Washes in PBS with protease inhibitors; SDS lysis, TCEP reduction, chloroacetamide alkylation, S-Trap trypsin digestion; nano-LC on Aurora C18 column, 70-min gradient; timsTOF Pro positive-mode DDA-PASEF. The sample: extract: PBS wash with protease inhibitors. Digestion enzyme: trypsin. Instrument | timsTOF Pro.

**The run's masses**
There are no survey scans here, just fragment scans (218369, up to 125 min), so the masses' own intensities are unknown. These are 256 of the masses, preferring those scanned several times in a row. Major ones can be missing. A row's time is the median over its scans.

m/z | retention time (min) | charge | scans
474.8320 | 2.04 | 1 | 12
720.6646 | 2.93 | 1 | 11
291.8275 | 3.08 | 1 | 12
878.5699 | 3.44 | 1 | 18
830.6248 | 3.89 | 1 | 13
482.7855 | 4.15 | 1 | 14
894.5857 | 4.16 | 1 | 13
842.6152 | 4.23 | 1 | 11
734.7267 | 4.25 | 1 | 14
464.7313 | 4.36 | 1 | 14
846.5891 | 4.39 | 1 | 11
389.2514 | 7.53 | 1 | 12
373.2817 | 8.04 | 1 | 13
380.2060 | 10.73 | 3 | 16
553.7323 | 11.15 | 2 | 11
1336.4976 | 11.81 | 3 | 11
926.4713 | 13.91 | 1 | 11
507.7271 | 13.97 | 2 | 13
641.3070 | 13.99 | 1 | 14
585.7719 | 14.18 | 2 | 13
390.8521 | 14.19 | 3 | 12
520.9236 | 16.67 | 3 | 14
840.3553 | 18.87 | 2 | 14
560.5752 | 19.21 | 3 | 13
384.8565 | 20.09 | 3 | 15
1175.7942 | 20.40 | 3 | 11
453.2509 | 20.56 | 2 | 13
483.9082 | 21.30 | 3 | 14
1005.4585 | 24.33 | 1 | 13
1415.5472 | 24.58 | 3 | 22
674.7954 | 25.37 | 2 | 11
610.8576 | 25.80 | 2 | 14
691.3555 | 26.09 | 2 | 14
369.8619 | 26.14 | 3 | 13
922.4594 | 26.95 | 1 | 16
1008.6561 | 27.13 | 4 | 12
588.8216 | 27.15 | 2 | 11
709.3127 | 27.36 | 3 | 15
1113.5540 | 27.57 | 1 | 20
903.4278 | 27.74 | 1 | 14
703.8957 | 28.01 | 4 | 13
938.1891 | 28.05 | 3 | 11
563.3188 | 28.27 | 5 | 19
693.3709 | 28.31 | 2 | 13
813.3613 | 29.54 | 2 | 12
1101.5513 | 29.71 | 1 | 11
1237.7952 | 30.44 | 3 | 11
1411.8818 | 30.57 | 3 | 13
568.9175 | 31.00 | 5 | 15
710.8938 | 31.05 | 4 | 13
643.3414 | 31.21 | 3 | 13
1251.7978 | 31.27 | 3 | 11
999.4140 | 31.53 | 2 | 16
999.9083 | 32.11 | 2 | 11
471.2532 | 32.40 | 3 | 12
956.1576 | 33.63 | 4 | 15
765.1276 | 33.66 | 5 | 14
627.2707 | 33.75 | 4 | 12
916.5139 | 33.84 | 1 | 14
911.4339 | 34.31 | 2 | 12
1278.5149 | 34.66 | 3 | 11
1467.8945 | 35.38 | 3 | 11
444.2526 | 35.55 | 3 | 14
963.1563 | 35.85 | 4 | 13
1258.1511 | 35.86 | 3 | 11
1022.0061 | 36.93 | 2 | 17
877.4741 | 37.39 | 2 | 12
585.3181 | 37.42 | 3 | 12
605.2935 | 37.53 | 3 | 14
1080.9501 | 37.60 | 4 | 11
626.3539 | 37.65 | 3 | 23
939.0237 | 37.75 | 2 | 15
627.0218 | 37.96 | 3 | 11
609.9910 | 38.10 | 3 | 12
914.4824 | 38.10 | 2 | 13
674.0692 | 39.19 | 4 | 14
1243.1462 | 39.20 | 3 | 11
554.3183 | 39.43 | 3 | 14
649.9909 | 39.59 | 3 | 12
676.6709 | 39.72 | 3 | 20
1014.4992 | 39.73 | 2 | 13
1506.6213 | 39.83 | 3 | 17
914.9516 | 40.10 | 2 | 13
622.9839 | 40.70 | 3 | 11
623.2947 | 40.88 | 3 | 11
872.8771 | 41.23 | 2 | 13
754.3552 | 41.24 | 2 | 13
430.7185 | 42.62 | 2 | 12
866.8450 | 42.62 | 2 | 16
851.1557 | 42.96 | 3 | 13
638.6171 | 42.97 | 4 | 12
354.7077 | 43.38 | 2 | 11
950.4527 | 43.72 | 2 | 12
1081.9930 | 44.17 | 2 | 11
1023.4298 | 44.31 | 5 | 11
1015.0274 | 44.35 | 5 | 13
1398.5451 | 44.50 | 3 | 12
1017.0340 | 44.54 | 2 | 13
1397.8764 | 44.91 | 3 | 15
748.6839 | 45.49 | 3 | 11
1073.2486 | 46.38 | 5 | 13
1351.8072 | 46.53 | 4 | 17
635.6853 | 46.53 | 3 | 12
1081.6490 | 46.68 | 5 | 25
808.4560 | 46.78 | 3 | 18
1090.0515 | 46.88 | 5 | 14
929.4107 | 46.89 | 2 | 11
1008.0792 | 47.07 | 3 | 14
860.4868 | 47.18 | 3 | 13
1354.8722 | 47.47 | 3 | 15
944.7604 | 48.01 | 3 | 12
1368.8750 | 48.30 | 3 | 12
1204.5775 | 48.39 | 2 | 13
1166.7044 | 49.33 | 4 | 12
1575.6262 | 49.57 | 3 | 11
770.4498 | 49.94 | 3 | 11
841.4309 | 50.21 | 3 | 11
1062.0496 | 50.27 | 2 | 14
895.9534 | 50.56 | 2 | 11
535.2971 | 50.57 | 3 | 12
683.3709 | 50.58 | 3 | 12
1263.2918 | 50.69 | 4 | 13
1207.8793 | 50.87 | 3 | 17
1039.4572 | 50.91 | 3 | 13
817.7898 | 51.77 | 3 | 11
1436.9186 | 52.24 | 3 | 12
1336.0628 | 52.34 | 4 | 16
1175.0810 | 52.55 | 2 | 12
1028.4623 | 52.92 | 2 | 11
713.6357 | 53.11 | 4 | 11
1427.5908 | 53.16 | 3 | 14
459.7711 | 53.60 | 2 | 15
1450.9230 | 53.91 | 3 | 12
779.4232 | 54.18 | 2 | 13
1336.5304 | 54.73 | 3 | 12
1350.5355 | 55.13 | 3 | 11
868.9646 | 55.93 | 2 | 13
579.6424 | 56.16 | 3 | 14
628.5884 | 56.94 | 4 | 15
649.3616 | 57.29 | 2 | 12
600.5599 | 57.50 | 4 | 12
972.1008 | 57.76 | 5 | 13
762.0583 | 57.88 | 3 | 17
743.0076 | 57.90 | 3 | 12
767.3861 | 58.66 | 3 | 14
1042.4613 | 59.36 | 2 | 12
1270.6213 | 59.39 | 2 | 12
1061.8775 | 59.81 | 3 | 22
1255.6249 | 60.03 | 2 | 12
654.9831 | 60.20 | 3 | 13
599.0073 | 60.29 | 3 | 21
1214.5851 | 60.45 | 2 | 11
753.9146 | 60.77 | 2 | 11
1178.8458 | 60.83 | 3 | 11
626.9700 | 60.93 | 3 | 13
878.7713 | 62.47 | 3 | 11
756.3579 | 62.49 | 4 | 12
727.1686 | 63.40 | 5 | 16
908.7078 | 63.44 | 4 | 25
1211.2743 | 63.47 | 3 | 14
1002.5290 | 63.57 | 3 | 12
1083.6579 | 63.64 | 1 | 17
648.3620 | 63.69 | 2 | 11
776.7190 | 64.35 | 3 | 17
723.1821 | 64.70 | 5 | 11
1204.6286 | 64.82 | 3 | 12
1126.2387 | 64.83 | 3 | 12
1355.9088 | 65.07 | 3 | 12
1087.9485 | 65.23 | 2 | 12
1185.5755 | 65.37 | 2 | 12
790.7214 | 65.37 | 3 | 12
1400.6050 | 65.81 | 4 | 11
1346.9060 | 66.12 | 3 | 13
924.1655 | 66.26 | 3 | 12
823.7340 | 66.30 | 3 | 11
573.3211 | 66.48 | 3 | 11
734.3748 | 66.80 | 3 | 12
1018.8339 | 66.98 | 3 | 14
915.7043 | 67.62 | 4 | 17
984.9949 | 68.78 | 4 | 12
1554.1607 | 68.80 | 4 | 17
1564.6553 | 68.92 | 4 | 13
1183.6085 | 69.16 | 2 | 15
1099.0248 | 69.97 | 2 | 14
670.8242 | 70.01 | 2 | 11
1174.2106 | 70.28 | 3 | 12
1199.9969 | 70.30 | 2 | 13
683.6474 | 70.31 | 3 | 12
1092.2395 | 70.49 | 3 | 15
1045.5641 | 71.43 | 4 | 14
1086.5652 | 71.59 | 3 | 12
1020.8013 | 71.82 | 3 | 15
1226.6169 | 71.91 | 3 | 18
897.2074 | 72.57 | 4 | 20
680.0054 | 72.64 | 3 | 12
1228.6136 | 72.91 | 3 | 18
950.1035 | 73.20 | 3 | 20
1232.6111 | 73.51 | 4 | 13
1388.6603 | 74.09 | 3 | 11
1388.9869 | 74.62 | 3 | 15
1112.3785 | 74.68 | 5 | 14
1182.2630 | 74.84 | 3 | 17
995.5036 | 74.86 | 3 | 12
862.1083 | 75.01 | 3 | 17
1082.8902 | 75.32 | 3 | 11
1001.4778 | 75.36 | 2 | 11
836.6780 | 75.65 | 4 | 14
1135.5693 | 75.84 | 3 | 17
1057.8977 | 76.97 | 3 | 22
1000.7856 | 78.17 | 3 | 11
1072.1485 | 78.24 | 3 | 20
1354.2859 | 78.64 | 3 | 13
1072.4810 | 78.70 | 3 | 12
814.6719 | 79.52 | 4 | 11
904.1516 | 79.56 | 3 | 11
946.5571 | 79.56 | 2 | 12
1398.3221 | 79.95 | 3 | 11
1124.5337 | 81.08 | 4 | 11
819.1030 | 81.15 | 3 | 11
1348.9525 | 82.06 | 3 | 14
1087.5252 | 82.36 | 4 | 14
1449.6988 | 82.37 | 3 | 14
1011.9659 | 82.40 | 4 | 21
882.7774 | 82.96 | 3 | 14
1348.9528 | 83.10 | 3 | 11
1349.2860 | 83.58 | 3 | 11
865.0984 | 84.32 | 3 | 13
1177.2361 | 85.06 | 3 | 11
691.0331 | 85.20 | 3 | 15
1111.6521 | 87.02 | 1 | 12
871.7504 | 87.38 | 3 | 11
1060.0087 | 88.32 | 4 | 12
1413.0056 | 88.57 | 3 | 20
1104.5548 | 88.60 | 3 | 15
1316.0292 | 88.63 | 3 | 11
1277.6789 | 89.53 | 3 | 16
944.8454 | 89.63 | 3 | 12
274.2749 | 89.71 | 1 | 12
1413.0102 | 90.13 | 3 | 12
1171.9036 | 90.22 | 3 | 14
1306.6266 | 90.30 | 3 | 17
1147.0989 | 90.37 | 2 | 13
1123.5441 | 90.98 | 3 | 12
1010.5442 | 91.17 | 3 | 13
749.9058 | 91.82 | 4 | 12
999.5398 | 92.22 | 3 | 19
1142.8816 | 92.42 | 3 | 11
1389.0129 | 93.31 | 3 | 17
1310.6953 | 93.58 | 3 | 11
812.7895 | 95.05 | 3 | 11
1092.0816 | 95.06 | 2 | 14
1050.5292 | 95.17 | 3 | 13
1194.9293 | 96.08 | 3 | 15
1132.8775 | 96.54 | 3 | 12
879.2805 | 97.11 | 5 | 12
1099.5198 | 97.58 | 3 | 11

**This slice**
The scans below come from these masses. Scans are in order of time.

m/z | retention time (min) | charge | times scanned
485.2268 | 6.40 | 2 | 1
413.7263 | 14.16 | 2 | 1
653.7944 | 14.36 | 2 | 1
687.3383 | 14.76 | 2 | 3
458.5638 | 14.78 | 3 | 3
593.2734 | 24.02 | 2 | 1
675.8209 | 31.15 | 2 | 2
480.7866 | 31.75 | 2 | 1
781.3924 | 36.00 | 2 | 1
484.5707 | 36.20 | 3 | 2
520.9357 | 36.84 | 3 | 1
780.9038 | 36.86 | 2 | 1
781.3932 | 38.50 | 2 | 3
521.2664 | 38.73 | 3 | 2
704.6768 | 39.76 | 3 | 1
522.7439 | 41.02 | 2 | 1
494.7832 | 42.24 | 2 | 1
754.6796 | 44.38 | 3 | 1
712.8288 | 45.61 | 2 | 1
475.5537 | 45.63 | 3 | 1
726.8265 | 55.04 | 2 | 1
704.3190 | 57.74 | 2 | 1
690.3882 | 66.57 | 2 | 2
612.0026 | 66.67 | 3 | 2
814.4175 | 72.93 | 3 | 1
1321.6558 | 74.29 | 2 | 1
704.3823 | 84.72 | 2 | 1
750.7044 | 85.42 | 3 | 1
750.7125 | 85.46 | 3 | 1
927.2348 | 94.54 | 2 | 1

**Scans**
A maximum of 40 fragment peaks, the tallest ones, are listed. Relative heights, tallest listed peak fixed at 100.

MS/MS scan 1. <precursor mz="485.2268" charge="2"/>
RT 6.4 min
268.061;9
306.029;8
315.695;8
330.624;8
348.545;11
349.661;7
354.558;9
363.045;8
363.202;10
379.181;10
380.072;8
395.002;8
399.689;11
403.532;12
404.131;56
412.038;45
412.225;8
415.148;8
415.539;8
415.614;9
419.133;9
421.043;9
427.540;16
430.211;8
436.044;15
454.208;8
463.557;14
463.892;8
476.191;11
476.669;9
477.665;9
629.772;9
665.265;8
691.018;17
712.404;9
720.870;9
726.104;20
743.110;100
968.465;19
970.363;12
Call: unidentified

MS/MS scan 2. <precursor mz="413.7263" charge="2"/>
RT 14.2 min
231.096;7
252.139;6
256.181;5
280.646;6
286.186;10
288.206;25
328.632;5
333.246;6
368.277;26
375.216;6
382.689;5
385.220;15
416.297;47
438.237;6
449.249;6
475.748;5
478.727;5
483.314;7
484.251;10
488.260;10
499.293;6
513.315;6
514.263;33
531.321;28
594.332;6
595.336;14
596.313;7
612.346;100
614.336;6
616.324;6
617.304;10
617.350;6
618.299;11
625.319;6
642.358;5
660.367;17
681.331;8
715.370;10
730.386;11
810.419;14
Call: no reliable match

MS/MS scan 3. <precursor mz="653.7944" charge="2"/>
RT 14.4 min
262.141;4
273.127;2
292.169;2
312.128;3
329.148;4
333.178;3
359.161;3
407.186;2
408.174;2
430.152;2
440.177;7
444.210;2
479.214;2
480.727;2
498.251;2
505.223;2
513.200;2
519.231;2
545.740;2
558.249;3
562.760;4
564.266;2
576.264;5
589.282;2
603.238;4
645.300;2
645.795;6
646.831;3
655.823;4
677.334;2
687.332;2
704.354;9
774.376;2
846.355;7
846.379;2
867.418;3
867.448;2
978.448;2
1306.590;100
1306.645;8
Call: (pyro)-QAEQYKDQADK 99%
Fragment ions: 1306.590 precursor, 704.354 y6, 846.355 b7, 440.177 b4, 576.264 y5, 603.238 b5, 262.141 y2, 562.760 y9++, 867.418 y7, 333.178 y3, 558.249 y5-H2O, 687.332 y6-NH3, 444.210 y4-NH3, 589.282 y10-H2O++, 978.448 y8-NH3, 498.251 y8++

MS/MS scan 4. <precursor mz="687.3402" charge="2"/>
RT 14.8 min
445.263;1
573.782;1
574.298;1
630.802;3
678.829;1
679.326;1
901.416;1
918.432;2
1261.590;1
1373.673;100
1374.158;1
Call: INVENTEENRR 90%
Fragment ions: 1373.673 precursor, 630.802 y10++, 918.432 y7, 573.782 y9++, 679.326 precursor-NH3++ isotope, 901.416 y7-NH3, 574.298 y4, 678.829 precursor-NH3++, 445.263 y3

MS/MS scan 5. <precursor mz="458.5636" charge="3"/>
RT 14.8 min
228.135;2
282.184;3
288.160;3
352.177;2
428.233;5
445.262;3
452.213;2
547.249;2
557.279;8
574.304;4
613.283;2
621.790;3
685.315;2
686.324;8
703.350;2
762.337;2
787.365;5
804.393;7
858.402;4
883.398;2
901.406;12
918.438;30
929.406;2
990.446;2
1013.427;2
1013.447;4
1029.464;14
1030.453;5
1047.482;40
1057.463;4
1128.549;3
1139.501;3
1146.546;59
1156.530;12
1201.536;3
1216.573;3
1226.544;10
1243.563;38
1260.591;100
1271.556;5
The same neutral mass as scan 4, in a different charge state and at about the same time. Recurring here: scan 4's y3, y4 and y7.
Call: INVENTEENRR 99%
Fragment ions: 1260.591 y10, 1146.546 y9, 1047.482 y8, 1243.563 y10-NH3, 918.438 y7, 1029.464 y8-H2O, 901.406 y7-NH3, 557.279 y4-NH3, 686.324 y5-NH3, 804.393 y6, 1030.453 y8-NH3, 787.365 y6-NH3, 428.233 y3-NH3, 574.304 y4, 445.262 y3, 621.790 y10-H2O++, 1128.549 y9-H2O, 228.135 b2, 352.177 y5++, 703.350 y5

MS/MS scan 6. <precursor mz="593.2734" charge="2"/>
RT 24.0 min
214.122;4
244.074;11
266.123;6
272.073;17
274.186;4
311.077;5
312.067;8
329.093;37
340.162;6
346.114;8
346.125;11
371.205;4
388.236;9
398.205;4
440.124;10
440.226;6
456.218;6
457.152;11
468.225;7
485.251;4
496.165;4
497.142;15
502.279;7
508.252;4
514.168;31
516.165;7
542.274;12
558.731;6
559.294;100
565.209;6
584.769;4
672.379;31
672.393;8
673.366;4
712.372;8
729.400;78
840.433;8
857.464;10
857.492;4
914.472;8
Call: C(cam)Q(-nh3)GQGLGNNVR 75%
Fragment ions: 559.294 y5, 729.400 y7, 329.093 b3, 514.168 b5, 672.379 y6, 272.073 b2, 497.142 b5-NH3, 542.274 y5-NH3, 457.152 b4, 244.074 a2, 440.124 b4-NH3, 857.464 y8, 388.236 y3, 914.472 y9, 712.372 y7-NH3, 840.433 y8-NH3, 312.067 b3-NH3, 502.279 y4, 311.077 b3-H2O, 371.205 y3-NH3, 496.165 b5-H2O, 485.251 y4-NH3, 274.186 y2, 584.769 precursor-NH3++

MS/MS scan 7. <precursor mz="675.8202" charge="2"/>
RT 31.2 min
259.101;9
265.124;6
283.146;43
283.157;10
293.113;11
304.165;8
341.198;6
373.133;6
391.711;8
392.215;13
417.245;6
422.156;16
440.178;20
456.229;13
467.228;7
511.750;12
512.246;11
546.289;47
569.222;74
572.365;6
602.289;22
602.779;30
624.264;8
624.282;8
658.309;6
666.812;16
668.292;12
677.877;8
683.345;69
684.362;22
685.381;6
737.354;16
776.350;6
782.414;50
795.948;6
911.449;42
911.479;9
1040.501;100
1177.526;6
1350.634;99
Call: FYEEVHELER 99%
Fragment ions: 1040.501 y8, 1350.634 precursor, 569.222 b4, 683.345 y5, 782.414 y6, 546.289 y4, 283.146 a2, 911.449 y7, 602.289 y9++, 440.178 b3, 666.812 precursor-H2O++, 422.156 internal YEE, 456.229 y7++, 668.292 b5, 511.750 y8-H2O++, 293.113 internal YE, 512.246 y8-NH3++, 391.711 y6++, 304.165 y2, 417.245 y3

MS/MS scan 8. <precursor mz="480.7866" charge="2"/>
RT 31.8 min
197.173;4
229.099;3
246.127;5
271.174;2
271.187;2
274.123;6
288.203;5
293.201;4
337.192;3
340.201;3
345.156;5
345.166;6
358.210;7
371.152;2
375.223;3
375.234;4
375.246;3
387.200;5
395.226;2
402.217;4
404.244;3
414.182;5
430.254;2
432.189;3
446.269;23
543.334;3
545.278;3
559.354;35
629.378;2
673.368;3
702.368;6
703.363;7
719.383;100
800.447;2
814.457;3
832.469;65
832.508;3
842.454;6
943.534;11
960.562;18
Call: KLC(cam)LASLR 99%
Fragment ions: 719.383 y6, 832.469 y7, 559.354 y5, 446.269 y4, 960.562 precursor, 358.210 y3-NH3, 274.123 internal LC(cam), 702.368 y6-NH3, 246.127 internal LC(cam)-CO, 345.156 internal C(cam)LA, 288.203 y2, 375.234 y3, 402.217 b3, 432.189 internal C(cam)LAS, 814.457 y7-H2O, 673.368 b6, 337.192 b6++, 271.174 y2-NH3

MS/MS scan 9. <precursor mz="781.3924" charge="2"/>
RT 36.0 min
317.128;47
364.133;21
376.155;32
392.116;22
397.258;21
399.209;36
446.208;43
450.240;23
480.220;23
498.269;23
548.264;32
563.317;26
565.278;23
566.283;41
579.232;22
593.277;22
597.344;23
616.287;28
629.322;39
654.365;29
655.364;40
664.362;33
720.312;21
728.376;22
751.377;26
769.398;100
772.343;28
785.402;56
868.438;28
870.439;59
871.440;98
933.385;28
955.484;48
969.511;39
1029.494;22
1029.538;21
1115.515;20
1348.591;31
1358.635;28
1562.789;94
Call: LAMNYVTN(deam)GVVSHR 99%
Fragment ions: 769.398 y7, 870.439 y8, 317.128 internal AMN, 969.511 y9, 399.209 y3, 654.365 y6, 751.377 y7-H2O, 565.278 a5, 498.269 y4, 597.344 y5, 593.277 b5

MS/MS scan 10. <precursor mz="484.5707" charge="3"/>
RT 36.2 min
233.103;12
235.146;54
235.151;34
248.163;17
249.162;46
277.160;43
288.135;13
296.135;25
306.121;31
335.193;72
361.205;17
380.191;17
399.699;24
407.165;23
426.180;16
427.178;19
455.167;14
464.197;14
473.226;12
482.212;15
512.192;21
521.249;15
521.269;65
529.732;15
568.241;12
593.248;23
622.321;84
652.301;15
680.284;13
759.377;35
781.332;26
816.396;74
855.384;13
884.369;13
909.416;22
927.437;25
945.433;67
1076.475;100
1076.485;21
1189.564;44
Call: IYNIEGSTEAHSK with an M+3 precursor 45%; alternatively IYN(deam)IEGSTEAHSK with an M+2 precursor 25%
Either deamidation, or the instrument picked a heavier isotope.
Fragment ions for the leading candidate: 816.396 y8, 945.433 y9, 249.162 a2, 277.160 b2, 759.377 y7, 927.437 y9-H2O, 399.699 y8-H2O++, 380.191 y7++, 521.249 y10-NH3++, 473.226 y9++

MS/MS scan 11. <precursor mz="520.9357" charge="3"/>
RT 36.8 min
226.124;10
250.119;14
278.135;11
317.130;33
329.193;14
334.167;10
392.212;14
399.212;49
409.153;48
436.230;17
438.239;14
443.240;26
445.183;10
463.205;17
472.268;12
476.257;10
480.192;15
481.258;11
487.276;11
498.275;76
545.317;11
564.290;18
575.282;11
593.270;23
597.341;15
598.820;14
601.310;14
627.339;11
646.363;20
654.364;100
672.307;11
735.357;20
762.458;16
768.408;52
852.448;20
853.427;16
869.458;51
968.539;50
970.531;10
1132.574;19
Relative to scan 9, this peptide measures about 0.98 Da lighter. Recurring here: scan 9's b5, y3, y4, y5 and y6. Shifted by that mass: that scan's y7 to 768.408, y8 to 869.458, y9 to 968.539.
Call: LAMNYVTNGVVSHR 99%
Fragment ions: 654.364 y6, 498.275 y4, 768.408 y7, 869.458 y8, 968.539 y9, 399.212 y3, 409.153 internal MNY, 593.270 b5, 852.448 y8-NH3, 597.341 y5, 480.192 internal AMNY, 481.258 y4-NH3, 476.257 y9-NH3++

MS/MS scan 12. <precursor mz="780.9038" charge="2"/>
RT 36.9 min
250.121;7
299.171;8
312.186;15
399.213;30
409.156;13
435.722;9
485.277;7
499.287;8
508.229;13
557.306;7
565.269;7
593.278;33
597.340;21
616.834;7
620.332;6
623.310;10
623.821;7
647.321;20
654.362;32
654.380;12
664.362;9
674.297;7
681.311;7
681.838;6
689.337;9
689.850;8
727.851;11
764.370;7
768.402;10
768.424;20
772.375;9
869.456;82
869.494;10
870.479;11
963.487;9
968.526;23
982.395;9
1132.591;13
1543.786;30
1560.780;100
The same neutral mass as scan 11, at another charge and at about the same time. Shared peaks include that scan's b5, y3, y5, y6, y7, y8 and y9.
Call: LAMNYVTNGVVSHR 99%
Fragment ions: 1560.780 precursor, 869.456 y8, 593.278 b5, 654.362 y6, 399.213 y3, 968.526 y9, 597.340 y5, 768.402 y7, 623.310 y11++, 772.375 precursor-NH3++

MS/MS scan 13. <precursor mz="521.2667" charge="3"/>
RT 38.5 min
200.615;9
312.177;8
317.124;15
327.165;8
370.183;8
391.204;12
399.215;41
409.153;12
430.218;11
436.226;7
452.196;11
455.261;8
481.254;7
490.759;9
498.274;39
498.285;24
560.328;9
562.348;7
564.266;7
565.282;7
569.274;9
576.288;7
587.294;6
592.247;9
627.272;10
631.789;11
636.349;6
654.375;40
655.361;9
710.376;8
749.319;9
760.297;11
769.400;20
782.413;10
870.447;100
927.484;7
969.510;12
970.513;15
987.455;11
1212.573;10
Same neutral mass as scan 9, in a different charge state, but 2 min later. Recurring here: that scan's y3, y4, y6, y7, y8 and y9.
Call: LAMNYVTN(deam)GVVSHR 99%
Fragment ions: 870.447 y8, 399.215 y3, 654.375 y6, 498.274 y4, 769.400 y7, 970.513 y9 isotope, 969.510 y9, 409.153 internal MNY, 430.218 b4, 312.177 y2, 481.254 y4-NH3, 636.349 y6-H2O

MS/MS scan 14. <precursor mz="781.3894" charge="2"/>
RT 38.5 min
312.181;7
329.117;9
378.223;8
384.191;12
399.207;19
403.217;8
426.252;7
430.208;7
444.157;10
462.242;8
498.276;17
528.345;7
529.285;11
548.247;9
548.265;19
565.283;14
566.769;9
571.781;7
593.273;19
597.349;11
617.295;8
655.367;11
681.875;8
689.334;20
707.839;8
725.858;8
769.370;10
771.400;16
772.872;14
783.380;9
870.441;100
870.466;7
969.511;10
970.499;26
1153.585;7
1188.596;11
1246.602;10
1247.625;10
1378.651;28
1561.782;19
Same precursor as scan 9, but 3 min later. Recurring here: that scan's b5, y3, y4, y5, y8 and y9.
Call: LAMNYVTN(deam)GVVSHR 90%
Fragment ions: 870.441 y8, 689.334 y12++, 399.207 y3, 593.273 b5, 1561.782 precursor, 498.276 y4, 772.872 precursor-NH3++, 597.349 y5, 1246.602 y11, 969.511 y9, 312.181 y2, 430.208 b4

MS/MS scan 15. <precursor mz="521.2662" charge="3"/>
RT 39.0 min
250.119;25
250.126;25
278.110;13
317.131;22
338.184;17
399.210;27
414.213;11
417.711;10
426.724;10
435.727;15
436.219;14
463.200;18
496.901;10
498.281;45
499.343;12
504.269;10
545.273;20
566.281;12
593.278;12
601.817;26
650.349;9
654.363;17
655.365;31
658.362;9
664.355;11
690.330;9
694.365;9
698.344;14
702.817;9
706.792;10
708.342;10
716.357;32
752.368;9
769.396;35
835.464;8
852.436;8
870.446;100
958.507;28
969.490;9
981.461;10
The same precursor as scan 13. Recurring here: that scan's y3, y4, y6, y7 and y8.
Call: LAMNYVTN(deam)GVVSHR 85%
Fragment ions: 870.446 y8, 498.281 y4, 769.396 y7, 399.210 y3, 317.131 internal AMN, 654.363 y6, 435.727 y8++, 593.278 b5, 426.724 y8-H2O++, 752.368 y7-NH3, 852.436 y8-H2O

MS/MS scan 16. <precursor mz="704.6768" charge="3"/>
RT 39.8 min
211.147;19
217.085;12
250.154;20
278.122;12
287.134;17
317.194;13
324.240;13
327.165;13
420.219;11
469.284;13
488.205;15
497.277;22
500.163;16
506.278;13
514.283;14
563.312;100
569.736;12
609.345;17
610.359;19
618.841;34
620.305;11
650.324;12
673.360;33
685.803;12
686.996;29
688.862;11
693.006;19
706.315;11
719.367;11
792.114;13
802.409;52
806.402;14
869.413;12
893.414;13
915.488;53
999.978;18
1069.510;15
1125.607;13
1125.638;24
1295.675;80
Call: LDGSEESVLITEHGDLGQGR 45%
Fragment ions: 1295.675 y12, 999.978 y19++, 1069.510 y10, 688.862 y13-H2O++

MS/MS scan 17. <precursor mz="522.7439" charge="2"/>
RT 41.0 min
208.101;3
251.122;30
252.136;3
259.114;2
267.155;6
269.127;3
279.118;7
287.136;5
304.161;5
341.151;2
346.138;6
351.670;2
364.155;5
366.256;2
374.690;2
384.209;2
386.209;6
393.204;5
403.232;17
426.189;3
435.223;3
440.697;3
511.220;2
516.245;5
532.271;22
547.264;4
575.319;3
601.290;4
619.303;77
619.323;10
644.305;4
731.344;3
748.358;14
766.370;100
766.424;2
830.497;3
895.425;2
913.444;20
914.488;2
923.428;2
Call: MFFSEVER 99%
Fragment ions: 766.370 y6, 619.303 y5, 251.122 a2, 532.271 y4, 913.444 y7, 403.232 y3, 748.358 y6-H2O, 279.118 b2, 386.209 y3-NH3, 287.136 y2-NH3, 304.161 y2, 601.290 y5-H2O, 426.189 b3, 895.425 y7-H2O, 511.220 internal FFSE, 374.690 y6-H2O++

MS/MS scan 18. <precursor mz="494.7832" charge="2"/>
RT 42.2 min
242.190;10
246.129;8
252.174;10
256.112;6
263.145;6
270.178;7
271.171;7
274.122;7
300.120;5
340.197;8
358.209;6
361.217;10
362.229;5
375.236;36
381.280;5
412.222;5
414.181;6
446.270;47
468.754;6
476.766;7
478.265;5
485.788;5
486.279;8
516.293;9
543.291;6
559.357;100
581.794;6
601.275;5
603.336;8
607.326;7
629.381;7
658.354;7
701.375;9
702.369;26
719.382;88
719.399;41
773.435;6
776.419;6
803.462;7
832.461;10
Relative to scan 8, the neutral mass is about 27.99 Da heavier. Shared peaks include scan 8's y3, y4, y5, y6 and y7. Shifted by that mass: that scan's b6 to 701.375.
Call: (fo)-KLC(cam)LASLR 50%; alternatively K(fo)LC(cam)LASLR 40%
Positional isomers that this scan does not fully resolve.
Fragment ions for the leading candidate: 559.357 y5, 719.382 y6, 446.270 y4, 375.236 y3, 702.369 y6-NH3, 242.190 a2, 252.174 b2-H2O, 832.461 y7, 701.375 b6, 486.279 precursor-NH3++, 274.122 internal LC(cam), 270.178 b2, 271.171 y2-NH3, 263.145 b4-H2O++, 358.209 y3-NH3, 543.291 b4, 485.788 precursor-H2O++

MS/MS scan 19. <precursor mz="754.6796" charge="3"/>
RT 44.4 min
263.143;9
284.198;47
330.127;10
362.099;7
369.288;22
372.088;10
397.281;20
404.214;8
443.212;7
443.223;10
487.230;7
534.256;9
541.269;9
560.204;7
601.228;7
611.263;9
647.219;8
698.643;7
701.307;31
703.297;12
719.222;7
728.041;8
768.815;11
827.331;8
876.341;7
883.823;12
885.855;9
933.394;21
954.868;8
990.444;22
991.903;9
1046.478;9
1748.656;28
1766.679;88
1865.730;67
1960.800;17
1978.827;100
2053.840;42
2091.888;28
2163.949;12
Call: VAILVDDMADTC(cam)GTVC(cam)HAADK 90%
Fragment ions: 1978.827 y18, 1766.679 y16, 1865.730 y17, 284.198 b3, 701.307 y6, 1748.656 y16-H2O, 2091.888 y19, 369.288 a4, 397.281 b4, 1960.800 y18-H2O, 703.297 y13++, 768.815 y14++, 330.127 internal VDD, 541.269 y5, 404.214 y4, 362.099 internal DDM, 443.212 internal LVDD

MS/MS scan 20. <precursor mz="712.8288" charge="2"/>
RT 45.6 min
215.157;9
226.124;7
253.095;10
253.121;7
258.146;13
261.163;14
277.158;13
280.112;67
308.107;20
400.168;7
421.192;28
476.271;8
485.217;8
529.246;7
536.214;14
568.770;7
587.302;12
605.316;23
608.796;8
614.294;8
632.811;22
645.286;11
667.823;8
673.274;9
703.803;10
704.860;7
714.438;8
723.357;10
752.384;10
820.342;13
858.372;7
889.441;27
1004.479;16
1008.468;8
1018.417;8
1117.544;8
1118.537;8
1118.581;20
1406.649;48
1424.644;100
Call: C(cam)FLDHFESLEK 99%
Fragment ions: 1424.644 precursor, 280.112 a2, 421.192 b3, 889.441 y7, 605.316 y5, 632.811 y10++, 308.107 b2, 1004.479 y8, 536.214 b4, 820.342 b6, 258.146 y2-H2O, 587.302 y5-H2O, 752.384 y6, 253.095 internal DH, 673.274 b5, 1018.417 b8-H2O, 1117.544 y9, 476.271 y4

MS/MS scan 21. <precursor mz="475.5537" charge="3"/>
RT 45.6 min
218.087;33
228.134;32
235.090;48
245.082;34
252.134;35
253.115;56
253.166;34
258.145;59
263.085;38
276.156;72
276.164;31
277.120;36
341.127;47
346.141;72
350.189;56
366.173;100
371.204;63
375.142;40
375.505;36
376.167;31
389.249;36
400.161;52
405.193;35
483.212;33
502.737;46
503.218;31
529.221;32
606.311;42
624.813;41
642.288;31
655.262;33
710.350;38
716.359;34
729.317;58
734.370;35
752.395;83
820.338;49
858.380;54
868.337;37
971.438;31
Call: C(cam)FLDHFESLEK 90%
Fragment ions: 752.395 y6, 276.156 y2, 258.145 y2-H2O, 400.161 internal DHF, 820.338 b6, 502.737 y8++, 734.370 y6-H2O, 655.262 b5-H2O

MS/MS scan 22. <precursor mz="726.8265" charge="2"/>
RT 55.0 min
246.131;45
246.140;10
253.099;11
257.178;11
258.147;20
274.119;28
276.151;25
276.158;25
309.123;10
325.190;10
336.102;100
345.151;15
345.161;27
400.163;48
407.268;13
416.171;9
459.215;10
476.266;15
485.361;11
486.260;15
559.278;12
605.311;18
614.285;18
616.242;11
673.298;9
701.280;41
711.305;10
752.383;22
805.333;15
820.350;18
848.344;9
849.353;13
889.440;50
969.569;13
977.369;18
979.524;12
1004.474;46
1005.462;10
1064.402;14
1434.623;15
Compared with scan 20, this peptide measures about 28.00 Da heavier. Shared peaks include scan 20's y4, y5, y6, y7 and y8. Shifted by that mass: scan 20's b2 to 336.102, b5 to 701.280, b6 to 848.344.
Call: (fo)-C(cam)FLDHFESLEK 85%
Fragment ions: 336.102 b2, 889.440 y7, 400.163 internal DHF, 1004.474 y8, 701.280 b5, 276.158 y2, 752.383 y6, 258.147 y2-H2O, 605.311 y5, 977.369 b7, 820.350 a6, 476.266 y4, 1064.402 b8, 559.278 y9++, 848.344 b6

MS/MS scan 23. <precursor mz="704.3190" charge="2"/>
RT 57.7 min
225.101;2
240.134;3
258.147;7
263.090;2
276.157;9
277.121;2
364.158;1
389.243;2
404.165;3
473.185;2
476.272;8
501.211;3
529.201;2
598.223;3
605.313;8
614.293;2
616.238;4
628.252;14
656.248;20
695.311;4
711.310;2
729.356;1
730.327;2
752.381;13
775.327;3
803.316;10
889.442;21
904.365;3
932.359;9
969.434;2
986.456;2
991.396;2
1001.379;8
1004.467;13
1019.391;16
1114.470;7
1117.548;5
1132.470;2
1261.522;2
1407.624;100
Against scan 21, the neutral mass is about 17.02 Da lighter. Shared peaks include that scan's y2 and y6. Shifted by that mass: that scan's b6 to 803.316.
Call: C(pyrocam)FLDHFESLEK 75%
Fragment ions: 1407.624 precursor, 889.442 y7, 656.248 b5, 1019.391 b8, 628.252 a5, 1004.467 y8, 752.381 y6, 803.316 b6, 932.359 b7, 276.157 y2, 605.313 y5, 476.272 y4, 1001.379 b8-H2O, 1114.470 b9-H2O, 258.147 y2-H2O, 1117.548 y9, 695.311 precursor-H2O++, 404.165 b3, 775.327 a6, 501.211 internal HFES, 904.365 a7, 529.201 internal DHFE, 1132.470 b9, 389.243 y3, 986.456 y8-H2O, 991.396 a8, 1261.522 b10

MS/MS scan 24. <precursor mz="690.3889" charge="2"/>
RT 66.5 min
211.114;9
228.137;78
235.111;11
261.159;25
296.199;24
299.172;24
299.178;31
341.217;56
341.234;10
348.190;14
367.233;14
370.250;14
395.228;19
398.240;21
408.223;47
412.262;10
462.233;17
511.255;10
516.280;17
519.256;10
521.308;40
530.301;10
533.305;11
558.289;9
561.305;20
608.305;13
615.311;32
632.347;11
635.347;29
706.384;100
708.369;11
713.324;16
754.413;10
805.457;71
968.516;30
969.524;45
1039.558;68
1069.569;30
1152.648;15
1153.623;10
Call: LNLAYVANLFNK 99%
Fragment ions: 706.384 y6, 228.137 b2, 805.457 y7, 1039.558 y9, 341.217 b3, 408.223 y3, 521.308 y4, 968.516 y8, 635.347 y5, 261.159 y2, 299.172 internal NLA, 398.240 internal VANL, 395.228 b4-NH3, 462.233 internal NLAY, 1152.648 y10, 348.190 internal LAY, 412.262 b4, 558.289 b5-NH3

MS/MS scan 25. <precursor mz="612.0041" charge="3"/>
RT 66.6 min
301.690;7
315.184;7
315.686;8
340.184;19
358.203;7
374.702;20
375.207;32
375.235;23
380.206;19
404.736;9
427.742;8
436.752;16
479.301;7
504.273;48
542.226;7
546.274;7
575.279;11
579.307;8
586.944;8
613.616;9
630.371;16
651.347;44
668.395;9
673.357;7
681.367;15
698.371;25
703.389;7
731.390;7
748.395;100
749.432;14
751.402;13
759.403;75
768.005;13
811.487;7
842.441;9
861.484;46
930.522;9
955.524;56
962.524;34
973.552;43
Call: FKGSPLEITLPFELSR 99%
Fragment ions: 748.395 y6, 759.403 b7, 955.524 b9-H2O, 504.273 y4, 861.484 y7, 651.347 y5, 973.552 b9, 962.524 y8, 375.235 y3, 374.702 y6++, 340.184 internal PLE, 380.206 b7++, 630.371 b6, 436.752 b8++, 751.402 y13++, 315.686 b6++, 427.742 b8-H2O++, 358.203 y3-NH3, 315.184 b3-H2O

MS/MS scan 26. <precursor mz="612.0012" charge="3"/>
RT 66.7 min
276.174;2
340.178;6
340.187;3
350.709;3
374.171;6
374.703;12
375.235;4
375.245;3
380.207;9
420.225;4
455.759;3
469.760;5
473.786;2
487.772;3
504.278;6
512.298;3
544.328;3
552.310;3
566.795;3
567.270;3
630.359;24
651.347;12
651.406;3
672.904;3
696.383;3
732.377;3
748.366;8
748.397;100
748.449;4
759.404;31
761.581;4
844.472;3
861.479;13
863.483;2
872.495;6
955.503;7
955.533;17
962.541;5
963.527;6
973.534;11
Same precursor as scan 25 and at about the same time. Shared peaks include scan 25's b9, y3, y4, y5, y6, y6++, y7 and y8.
Call: FKGSPLEITLPFELSR 99%
Fragment ions: 748.397 y6, 759.404 b7, 630.359 b6, 955.533 b9-H2O, 861.479 y7, 651.347 y5, 374.703 y6++, 973.534 b9, 380.207 b7++, 504.278 y4, 374.171 internal PFE, 872.495 b8, 962.541 y8, 375.235 y3, 420.225 b4, 340.187 internal PLE, 844.472 y7-NH3, 276.174 b2

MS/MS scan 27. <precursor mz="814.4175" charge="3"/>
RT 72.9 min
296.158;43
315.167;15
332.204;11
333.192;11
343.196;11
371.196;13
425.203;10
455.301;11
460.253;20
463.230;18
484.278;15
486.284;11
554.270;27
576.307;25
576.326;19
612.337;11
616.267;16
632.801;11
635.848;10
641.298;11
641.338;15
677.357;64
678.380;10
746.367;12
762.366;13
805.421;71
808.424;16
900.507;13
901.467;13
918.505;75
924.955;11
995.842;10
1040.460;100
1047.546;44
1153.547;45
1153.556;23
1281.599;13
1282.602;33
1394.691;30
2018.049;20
Call: (pyro)-QALESERNELQIELQTLMQGK 99%
Fragment ions: 1040.460 b9, 918.505 y8, 805.421 y7, 677.357 y6, 1153.547 b10, 1047.546 y9, 296.158 b3, 1394.691 b12, 463.230 y4, 808.424 precursor-H2O+++, 484.278 internal ELQI, 315.167 y3-NH3, 900.507 y8-H2O, 1281.599 b11, 901.467 y8-NH3, 762.366 b13++, 632.801 b11-NH3++, 641.298 b11++, 924.955 b16-NH3++, 343.196 internal LQT, 635.848 y11-H2O++, 425.203 b4

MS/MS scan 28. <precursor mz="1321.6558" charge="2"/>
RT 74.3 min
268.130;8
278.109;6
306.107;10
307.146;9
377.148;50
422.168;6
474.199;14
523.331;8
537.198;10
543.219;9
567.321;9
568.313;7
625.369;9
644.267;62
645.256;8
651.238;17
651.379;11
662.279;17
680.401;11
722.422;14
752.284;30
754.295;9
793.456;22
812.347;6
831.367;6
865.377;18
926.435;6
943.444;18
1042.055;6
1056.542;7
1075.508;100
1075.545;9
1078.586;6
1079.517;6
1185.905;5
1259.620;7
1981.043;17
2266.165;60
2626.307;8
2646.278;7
Call: YNAPDTPALLQQAALPLLTNDDC(cam)K 99%
Fragment ions: 1075.508 y9, 644.267 b6-H2O, 752.284 y6, 865.377 y7, 943.444 b9, 651.238 y5, 662.279 b6, 1981.043 y18, 651.379 internal PALLQQ, 537.198 y4, 543.219 b5-H2O, 307.146 y2, 645.256 b6-NH3, 1259.620 y11, 1056.542 b10, 422.168 y3, 812.347 b8-H2O, 278.109 b2, 926.435 b9-NH3

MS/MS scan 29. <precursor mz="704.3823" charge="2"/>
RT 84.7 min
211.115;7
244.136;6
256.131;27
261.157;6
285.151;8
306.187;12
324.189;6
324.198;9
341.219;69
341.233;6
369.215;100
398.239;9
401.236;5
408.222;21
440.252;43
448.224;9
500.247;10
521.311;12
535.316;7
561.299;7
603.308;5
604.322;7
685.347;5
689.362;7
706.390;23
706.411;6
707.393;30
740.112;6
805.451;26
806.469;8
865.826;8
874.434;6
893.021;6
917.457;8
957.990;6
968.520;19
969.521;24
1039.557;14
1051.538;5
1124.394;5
Against scan 24, this peptide measures about 27.99 Da heavier. Recurring here: scan 24's y2, y3, y4, y6, y7, y8 and y9. Shifted by that mass: scan 24's b2 to 256.131, b4 to 440.252.
Call: (fo)-LNLAYVANLFNK 90%
Fragment ions: 369.215 b3, 341.219 a3, 440.252 b4, 256.131 b2, 805.451 y7, 706.390 y6, 408.222 y3, 968.520 y8, 1039.557 y9, 521.311 y4, 398.239 internal VANL, 689.362 y6-NH3, 261.157 y2, 603.308 b5, 685.347 b6-NH3

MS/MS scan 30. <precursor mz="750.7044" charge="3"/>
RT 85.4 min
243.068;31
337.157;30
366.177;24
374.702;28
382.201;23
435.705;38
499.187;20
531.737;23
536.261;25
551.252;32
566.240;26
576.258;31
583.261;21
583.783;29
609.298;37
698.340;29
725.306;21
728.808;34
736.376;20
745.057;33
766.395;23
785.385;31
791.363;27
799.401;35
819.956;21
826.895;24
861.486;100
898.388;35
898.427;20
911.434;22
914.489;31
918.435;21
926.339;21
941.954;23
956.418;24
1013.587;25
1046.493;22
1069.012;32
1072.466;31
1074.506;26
Call: GHAADVFEAYSQLLTEMVLR 90%
Fragment ions: 861.486 y7, 898.388 b9, 551.252 b6, 337.157 b4, 374.702 y6++

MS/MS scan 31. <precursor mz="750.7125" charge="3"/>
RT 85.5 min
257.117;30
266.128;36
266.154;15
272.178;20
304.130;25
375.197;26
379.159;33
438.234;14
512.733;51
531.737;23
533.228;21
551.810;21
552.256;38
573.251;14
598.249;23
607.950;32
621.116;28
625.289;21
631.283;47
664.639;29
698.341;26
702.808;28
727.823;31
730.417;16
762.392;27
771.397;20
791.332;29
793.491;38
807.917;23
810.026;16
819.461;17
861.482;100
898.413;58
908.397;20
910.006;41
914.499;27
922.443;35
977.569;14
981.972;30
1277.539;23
Call: GHAADVFEAYSQLLTEMVLR 90%
Fragment ions: 861.482 y7, 898.413 b9, 266.128 b3, 981.972 b18++, 698.341 b7, 551.810 y9++

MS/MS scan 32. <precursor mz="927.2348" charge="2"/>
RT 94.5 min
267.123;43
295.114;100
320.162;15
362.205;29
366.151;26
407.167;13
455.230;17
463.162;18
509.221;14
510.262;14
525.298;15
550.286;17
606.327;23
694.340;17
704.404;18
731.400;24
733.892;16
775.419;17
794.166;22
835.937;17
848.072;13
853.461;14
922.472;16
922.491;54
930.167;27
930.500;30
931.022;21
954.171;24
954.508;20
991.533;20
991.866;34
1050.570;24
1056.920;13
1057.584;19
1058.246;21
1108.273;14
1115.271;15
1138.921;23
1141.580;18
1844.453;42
Call: no reliable match

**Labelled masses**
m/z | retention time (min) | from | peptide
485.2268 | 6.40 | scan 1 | not assigned
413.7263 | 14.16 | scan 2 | not assigned
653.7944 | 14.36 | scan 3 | (pyro)-QAEQYKDQADK
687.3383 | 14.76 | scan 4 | INVENTEENRR
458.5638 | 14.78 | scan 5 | INVENTEENRR
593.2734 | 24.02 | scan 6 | C(cam)Q(-nh3)GQGLGNNVR (uncertain)
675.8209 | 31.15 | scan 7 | FYEEVHELER
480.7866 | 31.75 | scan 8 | KLC(cam)LASLR
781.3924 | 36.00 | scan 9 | LAMNYVTN(deam)GVVSHR
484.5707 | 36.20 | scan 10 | IYNIEGSTEAHSK with an M+3 precursor (only a guess)
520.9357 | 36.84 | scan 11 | LAMNYVTNGVVSHR
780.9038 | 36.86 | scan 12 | LAMNYVTNGVVSHR
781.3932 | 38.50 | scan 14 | LAMNYVTN(deam)GVVSHR
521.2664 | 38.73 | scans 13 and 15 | LAMNYVTN(deam)GVVSHR
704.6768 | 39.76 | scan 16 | LDGSEESVLITEHGDLGQGR (only a guess)
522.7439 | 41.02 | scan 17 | MFFSEVER
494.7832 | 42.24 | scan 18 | (fo)-KLC(cam)LASLR (site uncertain)
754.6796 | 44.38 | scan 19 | VAILVDDMADTC(cam)GTVC(cam)HAADK
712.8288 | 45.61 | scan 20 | C(cam)FLDHFESLEK
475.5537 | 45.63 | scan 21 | C(cam)FLDHFESLEK
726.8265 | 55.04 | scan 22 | (fo)-C(cam)FLDHFESLEK
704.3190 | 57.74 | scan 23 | C(pyrocam)FLDHFESLEK (uncertain)
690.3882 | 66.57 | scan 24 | LNLAYVANLFNK
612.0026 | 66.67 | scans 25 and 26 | FKGSPLEITLPFELSR
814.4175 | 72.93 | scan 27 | (pyro)-QALESERNELQIELQTLMQGK
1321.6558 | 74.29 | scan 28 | YNAPDTPALLQQAALPLLTNDDC(cam)K
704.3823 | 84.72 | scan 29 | (fo)-LNLAYVANLFNK
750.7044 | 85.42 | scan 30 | GHAADVFEAYSQLLTEMVLR
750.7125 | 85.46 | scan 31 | GHAADVFEAYSQLLTEMVLR
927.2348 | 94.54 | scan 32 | not assigned